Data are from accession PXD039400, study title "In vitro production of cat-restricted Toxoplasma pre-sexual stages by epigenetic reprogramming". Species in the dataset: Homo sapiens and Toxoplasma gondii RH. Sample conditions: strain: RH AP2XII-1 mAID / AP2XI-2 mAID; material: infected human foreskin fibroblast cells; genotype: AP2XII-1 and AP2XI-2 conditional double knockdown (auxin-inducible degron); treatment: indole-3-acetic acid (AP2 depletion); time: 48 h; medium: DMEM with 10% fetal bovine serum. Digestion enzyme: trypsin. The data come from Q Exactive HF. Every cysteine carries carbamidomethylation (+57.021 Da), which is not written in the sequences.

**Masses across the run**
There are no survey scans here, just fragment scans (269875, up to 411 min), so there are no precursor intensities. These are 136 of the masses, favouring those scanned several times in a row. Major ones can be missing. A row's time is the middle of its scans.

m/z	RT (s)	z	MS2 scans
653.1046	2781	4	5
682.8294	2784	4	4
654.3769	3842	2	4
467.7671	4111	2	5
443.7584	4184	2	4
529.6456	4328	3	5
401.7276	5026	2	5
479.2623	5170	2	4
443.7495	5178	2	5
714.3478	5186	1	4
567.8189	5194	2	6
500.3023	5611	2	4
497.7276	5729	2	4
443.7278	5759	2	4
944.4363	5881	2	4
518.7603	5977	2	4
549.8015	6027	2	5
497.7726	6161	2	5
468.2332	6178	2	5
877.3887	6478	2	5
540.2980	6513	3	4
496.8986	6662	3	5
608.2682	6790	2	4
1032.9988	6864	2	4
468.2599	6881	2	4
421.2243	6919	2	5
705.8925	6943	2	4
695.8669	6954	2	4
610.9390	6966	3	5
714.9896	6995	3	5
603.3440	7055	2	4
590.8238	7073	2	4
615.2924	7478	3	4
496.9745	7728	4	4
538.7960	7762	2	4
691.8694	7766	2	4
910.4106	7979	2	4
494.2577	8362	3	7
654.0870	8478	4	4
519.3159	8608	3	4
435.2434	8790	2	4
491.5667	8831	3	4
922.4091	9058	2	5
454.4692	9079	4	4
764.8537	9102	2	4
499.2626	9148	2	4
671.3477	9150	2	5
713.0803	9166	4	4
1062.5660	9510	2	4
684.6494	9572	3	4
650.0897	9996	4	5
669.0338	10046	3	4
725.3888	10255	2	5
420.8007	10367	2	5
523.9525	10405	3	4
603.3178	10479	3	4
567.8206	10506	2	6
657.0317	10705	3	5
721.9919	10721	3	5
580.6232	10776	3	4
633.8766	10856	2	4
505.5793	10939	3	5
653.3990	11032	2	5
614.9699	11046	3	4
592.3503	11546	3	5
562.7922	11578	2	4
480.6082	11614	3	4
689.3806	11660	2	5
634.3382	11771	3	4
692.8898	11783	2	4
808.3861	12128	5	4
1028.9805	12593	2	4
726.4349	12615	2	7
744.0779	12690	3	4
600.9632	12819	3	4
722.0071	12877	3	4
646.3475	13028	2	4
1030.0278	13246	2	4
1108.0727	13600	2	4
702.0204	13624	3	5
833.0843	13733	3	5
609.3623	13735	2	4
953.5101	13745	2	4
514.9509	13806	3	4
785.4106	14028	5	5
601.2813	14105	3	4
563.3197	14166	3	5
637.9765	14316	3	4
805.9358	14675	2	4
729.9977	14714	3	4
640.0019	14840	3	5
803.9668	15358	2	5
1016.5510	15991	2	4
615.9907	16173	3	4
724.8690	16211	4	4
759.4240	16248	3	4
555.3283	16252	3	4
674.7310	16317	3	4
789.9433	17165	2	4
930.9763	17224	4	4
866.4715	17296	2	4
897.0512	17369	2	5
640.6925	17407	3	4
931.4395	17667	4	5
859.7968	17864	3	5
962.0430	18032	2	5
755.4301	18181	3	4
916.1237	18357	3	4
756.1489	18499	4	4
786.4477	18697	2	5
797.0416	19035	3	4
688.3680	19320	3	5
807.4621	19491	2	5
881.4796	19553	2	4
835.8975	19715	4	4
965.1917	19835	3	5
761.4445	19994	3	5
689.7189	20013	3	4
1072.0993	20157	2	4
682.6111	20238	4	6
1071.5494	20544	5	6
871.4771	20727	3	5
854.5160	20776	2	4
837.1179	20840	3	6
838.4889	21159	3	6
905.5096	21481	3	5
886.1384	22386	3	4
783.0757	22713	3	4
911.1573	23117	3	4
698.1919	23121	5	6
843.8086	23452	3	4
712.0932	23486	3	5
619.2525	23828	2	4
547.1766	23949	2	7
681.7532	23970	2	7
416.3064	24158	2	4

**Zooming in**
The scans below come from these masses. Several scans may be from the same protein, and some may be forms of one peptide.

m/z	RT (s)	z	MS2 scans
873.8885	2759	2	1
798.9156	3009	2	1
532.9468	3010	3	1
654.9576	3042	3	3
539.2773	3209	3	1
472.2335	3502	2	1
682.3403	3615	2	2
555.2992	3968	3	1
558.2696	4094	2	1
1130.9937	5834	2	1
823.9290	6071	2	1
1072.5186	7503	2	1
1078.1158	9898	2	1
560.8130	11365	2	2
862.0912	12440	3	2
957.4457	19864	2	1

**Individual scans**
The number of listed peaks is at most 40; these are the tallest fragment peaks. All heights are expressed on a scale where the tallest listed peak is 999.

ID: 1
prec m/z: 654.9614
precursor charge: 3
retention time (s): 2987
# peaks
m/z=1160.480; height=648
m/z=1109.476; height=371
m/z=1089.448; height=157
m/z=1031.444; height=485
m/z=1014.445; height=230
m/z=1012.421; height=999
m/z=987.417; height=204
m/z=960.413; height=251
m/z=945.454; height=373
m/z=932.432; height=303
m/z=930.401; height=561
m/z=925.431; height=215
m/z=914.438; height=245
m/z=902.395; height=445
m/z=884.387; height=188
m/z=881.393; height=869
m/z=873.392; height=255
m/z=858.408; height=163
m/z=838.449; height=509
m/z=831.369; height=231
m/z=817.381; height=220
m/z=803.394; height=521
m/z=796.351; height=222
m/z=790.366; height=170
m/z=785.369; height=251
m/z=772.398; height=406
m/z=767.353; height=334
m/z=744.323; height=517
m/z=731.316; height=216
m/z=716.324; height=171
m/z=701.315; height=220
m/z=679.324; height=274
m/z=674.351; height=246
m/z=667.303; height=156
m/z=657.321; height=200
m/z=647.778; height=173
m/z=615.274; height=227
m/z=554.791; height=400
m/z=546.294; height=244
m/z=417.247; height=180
Peak annotations: 417.247 is y5 | 546.294 is y6 | 674.351 is y7 | 803.394 is y8 | 932.432 is y9 | 817.381 is y14(2+) | 615.274 is b5 | 744.323 is b6 | 930.401 is b7 | 1031.444 is b8 | 1160.480 is b9 | 657.321 is y7-NH3 | 785.369 is y8-H2O | 914.438 is y9-H2O | 873.392 is y15-NH3(2+) | 716.324 is a6
Interpretation: AEEEREWTEEQEAGAAK
Confidence: very high
Runners-up: n/a

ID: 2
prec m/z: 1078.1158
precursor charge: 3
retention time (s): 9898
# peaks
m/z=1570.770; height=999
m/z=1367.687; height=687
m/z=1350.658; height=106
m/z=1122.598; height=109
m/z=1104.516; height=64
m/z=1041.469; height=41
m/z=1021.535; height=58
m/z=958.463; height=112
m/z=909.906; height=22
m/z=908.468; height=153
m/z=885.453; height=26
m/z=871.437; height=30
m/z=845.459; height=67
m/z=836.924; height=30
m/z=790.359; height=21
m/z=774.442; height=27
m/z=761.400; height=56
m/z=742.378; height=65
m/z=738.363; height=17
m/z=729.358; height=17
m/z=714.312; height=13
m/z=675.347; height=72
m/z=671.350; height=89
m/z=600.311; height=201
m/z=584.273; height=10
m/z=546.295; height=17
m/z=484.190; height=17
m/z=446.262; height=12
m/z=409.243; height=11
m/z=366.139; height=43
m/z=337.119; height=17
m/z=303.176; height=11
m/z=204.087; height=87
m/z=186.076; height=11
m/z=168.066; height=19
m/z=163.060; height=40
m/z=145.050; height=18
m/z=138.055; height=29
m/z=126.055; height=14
Peak annotations: none made
Interpretation: no reliable match

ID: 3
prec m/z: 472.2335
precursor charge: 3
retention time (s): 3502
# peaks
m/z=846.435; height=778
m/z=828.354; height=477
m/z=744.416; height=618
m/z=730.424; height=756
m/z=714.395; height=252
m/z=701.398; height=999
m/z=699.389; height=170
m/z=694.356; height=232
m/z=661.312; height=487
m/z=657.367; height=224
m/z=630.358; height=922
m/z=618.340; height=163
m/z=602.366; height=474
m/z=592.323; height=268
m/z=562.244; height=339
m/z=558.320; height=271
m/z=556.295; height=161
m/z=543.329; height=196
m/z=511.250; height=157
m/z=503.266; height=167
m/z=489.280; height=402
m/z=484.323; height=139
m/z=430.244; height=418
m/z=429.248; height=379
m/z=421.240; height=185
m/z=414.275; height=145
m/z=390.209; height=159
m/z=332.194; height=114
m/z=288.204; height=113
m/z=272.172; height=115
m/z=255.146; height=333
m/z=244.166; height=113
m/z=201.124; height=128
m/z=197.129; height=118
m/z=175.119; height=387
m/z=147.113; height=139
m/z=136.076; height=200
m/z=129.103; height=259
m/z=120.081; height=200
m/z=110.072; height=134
Peak annotations: none made
Interpretation: unassigned

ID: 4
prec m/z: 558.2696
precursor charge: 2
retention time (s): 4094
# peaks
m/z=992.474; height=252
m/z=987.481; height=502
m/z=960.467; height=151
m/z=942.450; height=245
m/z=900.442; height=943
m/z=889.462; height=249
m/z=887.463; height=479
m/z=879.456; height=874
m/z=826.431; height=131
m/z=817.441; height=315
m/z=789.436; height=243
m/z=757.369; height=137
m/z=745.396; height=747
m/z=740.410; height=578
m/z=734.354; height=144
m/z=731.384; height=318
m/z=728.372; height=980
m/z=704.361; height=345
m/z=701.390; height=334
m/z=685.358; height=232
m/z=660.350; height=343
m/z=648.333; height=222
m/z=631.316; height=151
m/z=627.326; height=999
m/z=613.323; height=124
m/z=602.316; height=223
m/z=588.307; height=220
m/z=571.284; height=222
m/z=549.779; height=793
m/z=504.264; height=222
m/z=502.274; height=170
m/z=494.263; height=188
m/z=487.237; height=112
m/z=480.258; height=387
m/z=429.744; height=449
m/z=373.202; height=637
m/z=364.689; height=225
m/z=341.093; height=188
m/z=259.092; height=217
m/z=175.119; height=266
Peak annotations: 175.119 is y1 | 480.258 is y4 | 627.326 is y5 | 740.410 is y6 | 900.442 is y7 | 987.481 is y8
Interpretation: QSCLFYAAR
Confidence: very high
Runners-up: n/a

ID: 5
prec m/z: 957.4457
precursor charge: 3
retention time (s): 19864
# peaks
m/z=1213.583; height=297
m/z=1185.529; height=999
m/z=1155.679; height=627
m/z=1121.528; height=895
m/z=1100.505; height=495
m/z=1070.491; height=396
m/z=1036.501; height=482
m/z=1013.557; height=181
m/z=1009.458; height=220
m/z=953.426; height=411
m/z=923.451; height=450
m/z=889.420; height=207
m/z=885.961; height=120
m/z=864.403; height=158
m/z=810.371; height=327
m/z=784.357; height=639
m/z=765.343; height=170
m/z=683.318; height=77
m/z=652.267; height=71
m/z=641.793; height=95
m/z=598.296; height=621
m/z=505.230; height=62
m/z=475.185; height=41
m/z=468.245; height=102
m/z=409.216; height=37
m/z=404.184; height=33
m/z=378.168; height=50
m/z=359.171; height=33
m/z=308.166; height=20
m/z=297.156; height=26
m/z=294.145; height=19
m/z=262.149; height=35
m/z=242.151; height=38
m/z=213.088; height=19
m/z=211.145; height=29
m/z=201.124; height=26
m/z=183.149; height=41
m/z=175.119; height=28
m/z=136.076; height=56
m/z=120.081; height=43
Peak annotations: none made
Interpretation: no peptide assigned
Seems to contain ions of: RAFCQFIM(ox)DPICTLFTSIM(ox)NDEK [z=3] - 765.343 is y6 | 810.371 is b6 | 923.451 is b7 | 953.426 is y8 | 1070.491 is b8 | 1213.583 is y10

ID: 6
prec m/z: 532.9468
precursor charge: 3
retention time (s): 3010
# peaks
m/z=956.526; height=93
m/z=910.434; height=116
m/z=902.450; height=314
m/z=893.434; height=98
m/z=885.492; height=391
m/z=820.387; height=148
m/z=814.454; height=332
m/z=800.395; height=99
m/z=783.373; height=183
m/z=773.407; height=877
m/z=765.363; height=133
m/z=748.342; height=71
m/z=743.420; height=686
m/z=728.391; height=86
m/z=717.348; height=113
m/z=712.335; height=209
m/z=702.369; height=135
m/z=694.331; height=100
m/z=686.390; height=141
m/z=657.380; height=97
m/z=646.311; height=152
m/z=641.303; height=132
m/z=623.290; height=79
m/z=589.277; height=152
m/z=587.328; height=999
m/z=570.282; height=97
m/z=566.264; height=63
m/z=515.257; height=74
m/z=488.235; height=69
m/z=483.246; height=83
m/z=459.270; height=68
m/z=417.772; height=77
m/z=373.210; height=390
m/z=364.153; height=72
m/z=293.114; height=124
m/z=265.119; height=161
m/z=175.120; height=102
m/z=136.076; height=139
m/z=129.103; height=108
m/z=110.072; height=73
Peak annotations: 175.120 is y1 | 459.270 is y4 | 587.328 is y6 | 686.390 is y7 | 743.420 is y8 | 814.454 is y9 | 885.492 is y10 | 956.526 is y11 | 641.303 is b9 | 712.335 is b10 | 783.373 is b11 | 623.290 is b9-H2O | 694.331 is b10-H2O | 765.363 is b11-H2O | 893.434 is b13-H2O
Interpretation: GAGGAGAQAAAAGVGAQGVR
Confidence: high
Runners-up: n/a

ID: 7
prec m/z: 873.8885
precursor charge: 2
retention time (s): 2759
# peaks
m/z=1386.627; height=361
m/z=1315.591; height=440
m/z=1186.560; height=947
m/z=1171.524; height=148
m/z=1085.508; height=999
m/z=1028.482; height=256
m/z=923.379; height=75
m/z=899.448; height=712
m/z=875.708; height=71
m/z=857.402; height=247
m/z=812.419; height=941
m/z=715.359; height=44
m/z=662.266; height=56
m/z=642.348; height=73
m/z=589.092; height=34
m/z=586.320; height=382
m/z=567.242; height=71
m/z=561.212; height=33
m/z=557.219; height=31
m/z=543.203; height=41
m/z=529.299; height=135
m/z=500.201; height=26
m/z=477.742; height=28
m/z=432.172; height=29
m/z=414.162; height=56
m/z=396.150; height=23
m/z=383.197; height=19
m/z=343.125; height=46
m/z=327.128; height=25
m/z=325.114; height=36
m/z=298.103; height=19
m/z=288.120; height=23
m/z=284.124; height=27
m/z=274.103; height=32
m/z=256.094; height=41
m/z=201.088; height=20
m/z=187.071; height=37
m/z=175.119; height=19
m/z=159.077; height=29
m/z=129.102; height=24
Peak annotations: 529.299 is y5 | 586.320 is y6 | 715.359 is y7 | 812.419 is y8 | 899.448 is y9 | 1028.482 is y10 | 1085.508 is y11 | 1186.560 is y12 | 1315.591 is y13 | 1386.627 is y14 | 187.071 is b2 | 274.103 is b3 | 432.172 is b5 | 561.212 is b6 | 662.266 is b7 | 129.102 is y1-H2O | 256.094 is b3-H2O | 343.125 is b4-H2O | 414.162 is b5-H2O | 543.203 is b6-H2O | 159.077 is a2 | 201.088 is int. AE | 284.124 is int. PEG | 288.120 is int. SAE | 567.242 is int. PEGPGE
Interpretation: DASSAETGESPEGPGEVK
Confidence: very high
Runners-up: n/a

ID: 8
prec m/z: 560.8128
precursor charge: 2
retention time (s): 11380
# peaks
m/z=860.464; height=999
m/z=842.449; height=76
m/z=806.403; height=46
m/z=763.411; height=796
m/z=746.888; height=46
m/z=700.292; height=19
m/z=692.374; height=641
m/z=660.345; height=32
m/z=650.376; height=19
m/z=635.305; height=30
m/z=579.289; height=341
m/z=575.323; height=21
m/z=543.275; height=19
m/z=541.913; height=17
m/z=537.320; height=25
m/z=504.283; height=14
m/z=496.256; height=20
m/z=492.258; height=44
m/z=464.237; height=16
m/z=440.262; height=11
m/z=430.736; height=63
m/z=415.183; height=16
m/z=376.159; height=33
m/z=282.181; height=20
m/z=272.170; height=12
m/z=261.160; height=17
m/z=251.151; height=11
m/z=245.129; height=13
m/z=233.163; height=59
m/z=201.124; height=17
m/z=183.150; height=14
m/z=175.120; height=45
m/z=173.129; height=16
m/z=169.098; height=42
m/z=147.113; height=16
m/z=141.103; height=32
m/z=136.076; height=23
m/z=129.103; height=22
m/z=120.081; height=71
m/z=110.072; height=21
Peak annotations: 175.120 is y1 | 492.258 is y3 | 579.289 is y4 | 692.374 is y5 | 763.411 is y6 | 860.464 is y7 | 430.736 is y7(2+) | 261.160 is b2 | 376.159 is y2-NH3 | 842.449 is y7-H2O | 233.163 is a2 | 141.103 is int. PA-CO | 169.098 is int. PA | 173.129 is int. LS-CO | 201.124 is int. LS | 245.129 is int. FP | 282.181 is int. PAL | 120.081 is imm(F)
Interpretation: LFPALSVW(diox)R
Confidence: high
Runners-up: n/a

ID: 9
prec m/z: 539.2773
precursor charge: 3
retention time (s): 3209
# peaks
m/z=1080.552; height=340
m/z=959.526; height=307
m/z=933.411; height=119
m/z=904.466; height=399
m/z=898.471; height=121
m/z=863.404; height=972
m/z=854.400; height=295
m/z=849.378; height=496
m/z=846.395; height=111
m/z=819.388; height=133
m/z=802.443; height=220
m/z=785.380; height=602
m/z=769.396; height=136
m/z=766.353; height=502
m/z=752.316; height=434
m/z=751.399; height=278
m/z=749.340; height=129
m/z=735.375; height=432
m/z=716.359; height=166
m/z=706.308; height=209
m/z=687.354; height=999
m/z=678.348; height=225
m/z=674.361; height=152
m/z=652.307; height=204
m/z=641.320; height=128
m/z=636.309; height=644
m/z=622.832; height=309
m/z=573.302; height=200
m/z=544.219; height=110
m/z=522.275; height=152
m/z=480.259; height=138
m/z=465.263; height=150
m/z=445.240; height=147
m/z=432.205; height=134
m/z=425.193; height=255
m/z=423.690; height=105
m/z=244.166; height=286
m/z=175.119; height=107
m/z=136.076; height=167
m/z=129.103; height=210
Peak annotations: 244.166 is y2 | 959.526 is y8 | 480.259 is y8(2+) | 544.219 is b5 | 933.411 is b8 | 129.103 is y1-H2O | 136.076 is imm(Y)
Interpretation: YEGGHIFEKPVDPK
Confidence: high
Runners-up: n/a

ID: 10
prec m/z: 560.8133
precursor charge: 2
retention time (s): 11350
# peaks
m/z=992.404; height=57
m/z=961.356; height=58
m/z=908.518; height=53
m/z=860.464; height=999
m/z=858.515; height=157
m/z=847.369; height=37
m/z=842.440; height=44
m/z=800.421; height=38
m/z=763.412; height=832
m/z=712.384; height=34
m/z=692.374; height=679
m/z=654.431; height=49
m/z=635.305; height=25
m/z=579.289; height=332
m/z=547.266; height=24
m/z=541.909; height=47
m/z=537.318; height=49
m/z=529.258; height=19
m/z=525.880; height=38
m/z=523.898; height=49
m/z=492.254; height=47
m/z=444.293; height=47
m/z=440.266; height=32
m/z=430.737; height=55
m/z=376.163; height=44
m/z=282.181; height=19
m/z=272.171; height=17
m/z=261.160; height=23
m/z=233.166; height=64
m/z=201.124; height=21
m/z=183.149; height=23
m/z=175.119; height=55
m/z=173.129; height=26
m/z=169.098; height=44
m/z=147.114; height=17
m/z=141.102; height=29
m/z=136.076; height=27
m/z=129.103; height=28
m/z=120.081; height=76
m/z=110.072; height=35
The same precursor as scan 8. Recurring here: scan 8's b2, y1, y3, y4, y5, y6, y7 and y7(2+).
Peak annotations: 175.119 is y1 | 492.254 is y3 | 579.289 is y4 | 692.374 is y5 | 763.412 is y6 | 860.464 is y7 | 430.737 is y7(2+) | 261.160 is b2 | 376.163 is y2-NH3 | 233.166 is a2 | 141.102 is int. PA-CO | 169.098 is int. PA | 173.129 is int. LS-CO | 201.124 is int. LS | 282.181 is int. PAL | 120.081 is imm(F)
Interpretation: LFPALSVW(diox)R
Confidence: high
Runners-up: n/a

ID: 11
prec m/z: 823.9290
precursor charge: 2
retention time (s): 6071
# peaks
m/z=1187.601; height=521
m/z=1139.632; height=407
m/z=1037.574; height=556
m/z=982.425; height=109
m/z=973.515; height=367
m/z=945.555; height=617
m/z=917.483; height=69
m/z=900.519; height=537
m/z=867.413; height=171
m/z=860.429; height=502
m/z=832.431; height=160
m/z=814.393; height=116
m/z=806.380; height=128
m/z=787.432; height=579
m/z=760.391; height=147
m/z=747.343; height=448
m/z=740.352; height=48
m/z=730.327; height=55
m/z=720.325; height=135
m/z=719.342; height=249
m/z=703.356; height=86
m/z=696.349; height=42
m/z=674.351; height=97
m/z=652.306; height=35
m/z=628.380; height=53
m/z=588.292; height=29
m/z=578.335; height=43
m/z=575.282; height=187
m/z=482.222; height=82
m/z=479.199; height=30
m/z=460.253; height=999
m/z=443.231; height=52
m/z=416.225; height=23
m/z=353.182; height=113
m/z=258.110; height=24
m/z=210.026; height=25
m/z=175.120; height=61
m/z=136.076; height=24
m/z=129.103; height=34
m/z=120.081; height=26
Peak annotations: 175.120 is y1 | 460.253 is y4 | 575.282 is y5 | 674.351 is y6 | 787.432 is y7 | 900.519 is y8 | 1037.574 is y9 | 353.182 is b3 | 482.222 is b4 | 747.343 is b6 | 860.429 is b7 | 973.515 is b8 | 1187.601 is b10 | 443.231 is y4-NH3 | 703.356 is y12-NH3(2+) | 730.327 is b6-NH3 | 832.431 is a7 | 258.110 is int. QE
Interpretation: (pyro)-QIQEQHLLVDPTSR
Confidence: very high
Runners-up: n/a

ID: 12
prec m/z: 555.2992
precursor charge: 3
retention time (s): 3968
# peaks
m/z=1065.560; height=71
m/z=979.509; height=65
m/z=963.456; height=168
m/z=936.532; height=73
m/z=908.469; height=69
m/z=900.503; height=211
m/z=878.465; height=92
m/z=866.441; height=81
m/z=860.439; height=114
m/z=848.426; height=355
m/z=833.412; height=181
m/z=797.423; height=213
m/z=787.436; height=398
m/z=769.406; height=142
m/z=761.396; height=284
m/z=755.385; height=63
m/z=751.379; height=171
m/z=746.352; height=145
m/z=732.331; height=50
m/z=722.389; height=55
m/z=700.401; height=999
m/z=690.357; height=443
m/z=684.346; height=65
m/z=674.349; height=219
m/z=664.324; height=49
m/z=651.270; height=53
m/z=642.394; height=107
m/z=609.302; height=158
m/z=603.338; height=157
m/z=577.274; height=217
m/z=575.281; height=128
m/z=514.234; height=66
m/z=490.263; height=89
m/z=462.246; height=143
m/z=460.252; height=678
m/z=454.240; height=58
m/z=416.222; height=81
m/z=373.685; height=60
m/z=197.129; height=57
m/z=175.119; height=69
Relative to scan 11, the neutral mass is about 17.03 Da heavier. The peaks in common include scan 11's y1, y4, y5, y6 and y7.
Peak annotations: 175.119 is y1 | 460.252 is y4 | 575.281 is y5 | 674.349 is y6 | 787.436 is y7 | 609.302 is b5-H2O | 746.352 is b6-H2O | 373.685 is b6-H2O(2+)
Interpretation: QIQEQHLLVDPTSR
Confidence: high
Runners-up: n/a
Another precursor seems to contribute: GSDSALDWTR [z=2] - 462.246 is y3 | 577.274 is y4 | 690.357 is y5 | 761.396 is y6 | 848.426 is y7 | 963.456 is y8

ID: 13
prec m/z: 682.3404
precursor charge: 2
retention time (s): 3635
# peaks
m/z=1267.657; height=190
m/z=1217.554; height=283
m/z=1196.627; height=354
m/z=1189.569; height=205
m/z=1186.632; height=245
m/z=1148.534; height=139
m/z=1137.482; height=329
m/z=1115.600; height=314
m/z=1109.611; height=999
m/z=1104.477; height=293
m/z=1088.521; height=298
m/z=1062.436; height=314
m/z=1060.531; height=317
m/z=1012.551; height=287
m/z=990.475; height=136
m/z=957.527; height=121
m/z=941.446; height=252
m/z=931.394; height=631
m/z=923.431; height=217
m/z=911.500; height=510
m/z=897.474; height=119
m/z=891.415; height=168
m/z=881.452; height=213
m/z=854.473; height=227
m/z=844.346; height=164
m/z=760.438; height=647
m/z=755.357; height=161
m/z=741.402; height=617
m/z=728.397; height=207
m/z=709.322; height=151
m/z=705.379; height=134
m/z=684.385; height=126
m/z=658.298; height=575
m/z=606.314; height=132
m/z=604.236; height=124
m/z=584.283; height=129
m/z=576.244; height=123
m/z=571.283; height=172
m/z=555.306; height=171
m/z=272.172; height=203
Peak annotations: 760.438 is y6 | 604.236 is b5 | 1104.477 is b9 | 1217.554 is b10 | 576.244 is a5 | 1189.569 is a10
Interpretation: SDYTHPQQFLK
Confidence: high
Runners-up: n/a

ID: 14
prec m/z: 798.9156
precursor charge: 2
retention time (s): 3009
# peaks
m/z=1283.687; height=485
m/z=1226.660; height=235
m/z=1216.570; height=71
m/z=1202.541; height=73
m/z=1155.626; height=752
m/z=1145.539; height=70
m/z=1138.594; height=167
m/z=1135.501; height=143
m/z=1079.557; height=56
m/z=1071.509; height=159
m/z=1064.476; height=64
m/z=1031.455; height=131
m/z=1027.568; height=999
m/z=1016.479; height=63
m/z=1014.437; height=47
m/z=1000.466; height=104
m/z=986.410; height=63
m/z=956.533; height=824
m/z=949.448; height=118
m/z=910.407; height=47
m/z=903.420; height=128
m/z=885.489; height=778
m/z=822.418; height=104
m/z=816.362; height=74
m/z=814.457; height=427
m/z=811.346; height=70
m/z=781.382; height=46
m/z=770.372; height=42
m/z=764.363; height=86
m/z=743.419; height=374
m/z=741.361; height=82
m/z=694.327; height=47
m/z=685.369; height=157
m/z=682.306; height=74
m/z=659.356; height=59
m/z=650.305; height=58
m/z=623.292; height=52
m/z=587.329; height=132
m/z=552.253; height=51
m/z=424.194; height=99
The same neutral mass as scan 6, at another charge and at about the same time. The peaks in common include that scan's y6, y8, y9, y10 and y11.
Peak annotations: 587.329 is y6 | 743.419 is y8 | 814.457 is y9 | 885.489 is y10 | 956.533 is y11 | 1027.568 is y12 | 1155.626 is y13 | 1226.660 is y14 | 1283.687 is y15 | 1138.594 is y13-NH3 | 424.194 is b7-H2O | 552.253 is b8-H2O | 623.292 is b9-H2O | 694.327 is b10-H2O
Interpretation: GAGGAGAQAAAAGVGAQGVR
Confidence: high
Runners-up: n/a

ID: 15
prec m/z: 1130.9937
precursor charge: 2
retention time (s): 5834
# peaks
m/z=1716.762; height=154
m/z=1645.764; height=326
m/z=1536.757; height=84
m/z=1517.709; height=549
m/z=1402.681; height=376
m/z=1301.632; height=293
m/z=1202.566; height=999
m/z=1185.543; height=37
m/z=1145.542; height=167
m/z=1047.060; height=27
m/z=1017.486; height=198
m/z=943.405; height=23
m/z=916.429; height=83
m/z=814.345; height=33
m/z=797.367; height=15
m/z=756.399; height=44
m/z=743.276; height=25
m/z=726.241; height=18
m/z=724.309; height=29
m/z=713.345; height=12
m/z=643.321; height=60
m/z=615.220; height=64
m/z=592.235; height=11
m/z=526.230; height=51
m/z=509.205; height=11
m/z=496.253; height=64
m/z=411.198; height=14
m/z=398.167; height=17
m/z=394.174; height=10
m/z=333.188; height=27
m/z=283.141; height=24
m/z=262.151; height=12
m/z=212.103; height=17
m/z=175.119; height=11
Peak annotations: 175.119 is y1 | 262.151 is y2 | 333.188 is y3 | 496.253 is y4 | 643.321 is y5 | 756.399 is y6 | 916.429 is y7 | 1017.486 is y8 | 1145.542 is y9 | 1202.566 is y10 | 1301.632 is y11 | 1402.681 is y12 | 1517.709 is y13 | 1645.764 is y14 | 615.220 is b6 | 743.276 is b7 | 1185.543 is y10-NH3 | 212.103 is int. PN | 283.141 is int. PNA | 398.167 is int. DPNA | 411.198 is int. PNAQ | 526.230 is int. PNAQD
Interpretation: GCDPNAQDTVGQTCLFYASR via the M+1 peak
Confidence: very high
Runners-up: n/a

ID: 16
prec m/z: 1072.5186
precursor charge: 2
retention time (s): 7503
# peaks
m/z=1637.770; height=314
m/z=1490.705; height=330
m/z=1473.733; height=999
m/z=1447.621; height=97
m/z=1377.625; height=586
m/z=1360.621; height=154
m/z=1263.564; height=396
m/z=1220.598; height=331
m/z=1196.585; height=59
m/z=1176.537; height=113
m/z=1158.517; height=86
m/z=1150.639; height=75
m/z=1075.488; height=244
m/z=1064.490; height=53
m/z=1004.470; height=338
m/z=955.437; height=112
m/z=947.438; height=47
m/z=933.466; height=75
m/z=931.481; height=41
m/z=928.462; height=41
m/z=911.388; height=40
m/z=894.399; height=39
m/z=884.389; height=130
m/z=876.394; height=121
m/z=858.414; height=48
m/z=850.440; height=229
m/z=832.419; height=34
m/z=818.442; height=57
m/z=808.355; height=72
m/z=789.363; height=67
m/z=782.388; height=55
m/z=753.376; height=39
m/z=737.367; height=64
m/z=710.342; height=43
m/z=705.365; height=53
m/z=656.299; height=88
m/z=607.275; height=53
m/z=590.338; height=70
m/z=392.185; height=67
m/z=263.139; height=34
Peak annotations: 590.338 is y5 | 705.365 is y6 | 818.442 is y7 | 933.466 is y8 | 1220.598 is y11 | 1473.733 is y14 | 737.367 is y14(2+) | 858.414 is y16(2+) | 808.355 is b8-NH3
Interpretation: EVAEQNPGVSEADLDALQMK
Confidence: high
Runners-up: n/a

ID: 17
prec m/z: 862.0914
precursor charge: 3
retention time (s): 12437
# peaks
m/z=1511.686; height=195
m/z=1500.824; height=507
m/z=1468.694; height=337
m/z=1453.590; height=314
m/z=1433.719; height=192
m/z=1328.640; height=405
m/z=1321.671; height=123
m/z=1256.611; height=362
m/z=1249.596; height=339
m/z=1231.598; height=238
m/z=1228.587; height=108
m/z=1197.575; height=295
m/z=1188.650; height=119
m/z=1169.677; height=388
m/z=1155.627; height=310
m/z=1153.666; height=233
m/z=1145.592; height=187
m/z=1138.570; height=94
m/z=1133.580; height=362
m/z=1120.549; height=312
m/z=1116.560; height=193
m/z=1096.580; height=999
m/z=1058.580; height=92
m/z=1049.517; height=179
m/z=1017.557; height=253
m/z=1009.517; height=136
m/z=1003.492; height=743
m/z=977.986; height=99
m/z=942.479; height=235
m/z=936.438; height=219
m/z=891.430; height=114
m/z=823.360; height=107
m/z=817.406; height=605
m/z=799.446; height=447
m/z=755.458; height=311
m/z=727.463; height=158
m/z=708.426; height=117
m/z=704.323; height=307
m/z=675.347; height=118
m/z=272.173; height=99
Peak annotations: 704.323 is y6 | 817.406 is y7 | 1003.492 is y8 | 1116.560 is y9 | 1231.598 is y10 | 1328.640 is y11 | 755.458 is b6 | 1096.580 is b9 | 1256.611 is b10 | 1468.694 is b12 | 727.463 is a6
Interpretation: LQFRPLPEDCPDLWLNAENEK
Confidence: high
Runners-up: n/a

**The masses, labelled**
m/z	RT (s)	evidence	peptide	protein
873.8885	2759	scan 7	DASSAETGESPEGPGEVK	26S proteasome non-ATPase regulatory subunit,putative (B9Q0T7)
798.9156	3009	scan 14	GAGGAGAQAAAAGVGAQGVR	26S proteasome non-ATPase regulatory subunit,putative (B9Q0T7)
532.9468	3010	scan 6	GAGGAGAQAAAAGVGAQGVR	26S proteasome non-ATPase regulatory subunit,putative (B9Q0T7)
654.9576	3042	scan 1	AEEEREWTEEQEAGAAK	26S proteasome non-ATPase regulatory subunit,putative (B9Q0T7)
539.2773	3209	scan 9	YEGGHIFEKPVDPK	26S proteasome non-ATPase regulatory subunit,putative (B9Q0T7)
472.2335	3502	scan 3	unlabelled	-
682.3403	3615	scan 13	SDYTHPQQFLK	26S proteasome non-ATPase regulatory subunit,putative (B9Q0T7)
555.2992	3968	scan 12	QIQEQHLLVDPTSR	26S proteasome non-ATPase regulatory subunit,putative (B9Q0T7)
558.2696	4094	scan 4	QSCLFYAAR	26S proteasome non-ATPase regulatory subunit,putative (B9Q0T7)
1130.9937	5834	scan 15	GCDPNAQDTVGQTCLFYASR via the M+1 peak	26S proteasome non-ATPase regulatory subunit,putative (B9Q0T7)
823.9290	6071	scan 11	(pyro)-QIQEQHLLVDPTSR	26S proteasome non-ATPase regulatory subunit,putative (B9Q0T7)
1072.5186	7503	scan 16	EVAEQNPGVSEADLDALQMK	26S proteasome non-ATPase regulatory subunit,putative (B9Q0T7)
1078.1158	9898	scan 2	unlabelled	-
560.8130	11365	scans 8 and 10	LFPALSVW(diox)R	26S proteasome non-ATPase regulatory subunit,putative (B9Q0T7)
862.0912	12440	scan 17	LQFRPLPEDCPDLWLNAENEK	26S proteasome non-ATPase regulatory subunit,putative (B9Q0T7)
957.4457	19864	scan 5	unlabelled	-

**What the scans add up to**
- Scans 1, 4, 6, 7, 8, 9, 10, 11, 12, 13, 14, 15, 16 and 17: 11 peptides of 26S proteasome non-ATPase regulatory subunit,putative (BN1205_049350, B9Q0T7, Toxoplasma gondii). These scans cover residues 86-119, 181-200, 225-233, 278-297, 366-386, 393-401, 464-477, 502-512, 633-650 and 667-683 of its 714 residues.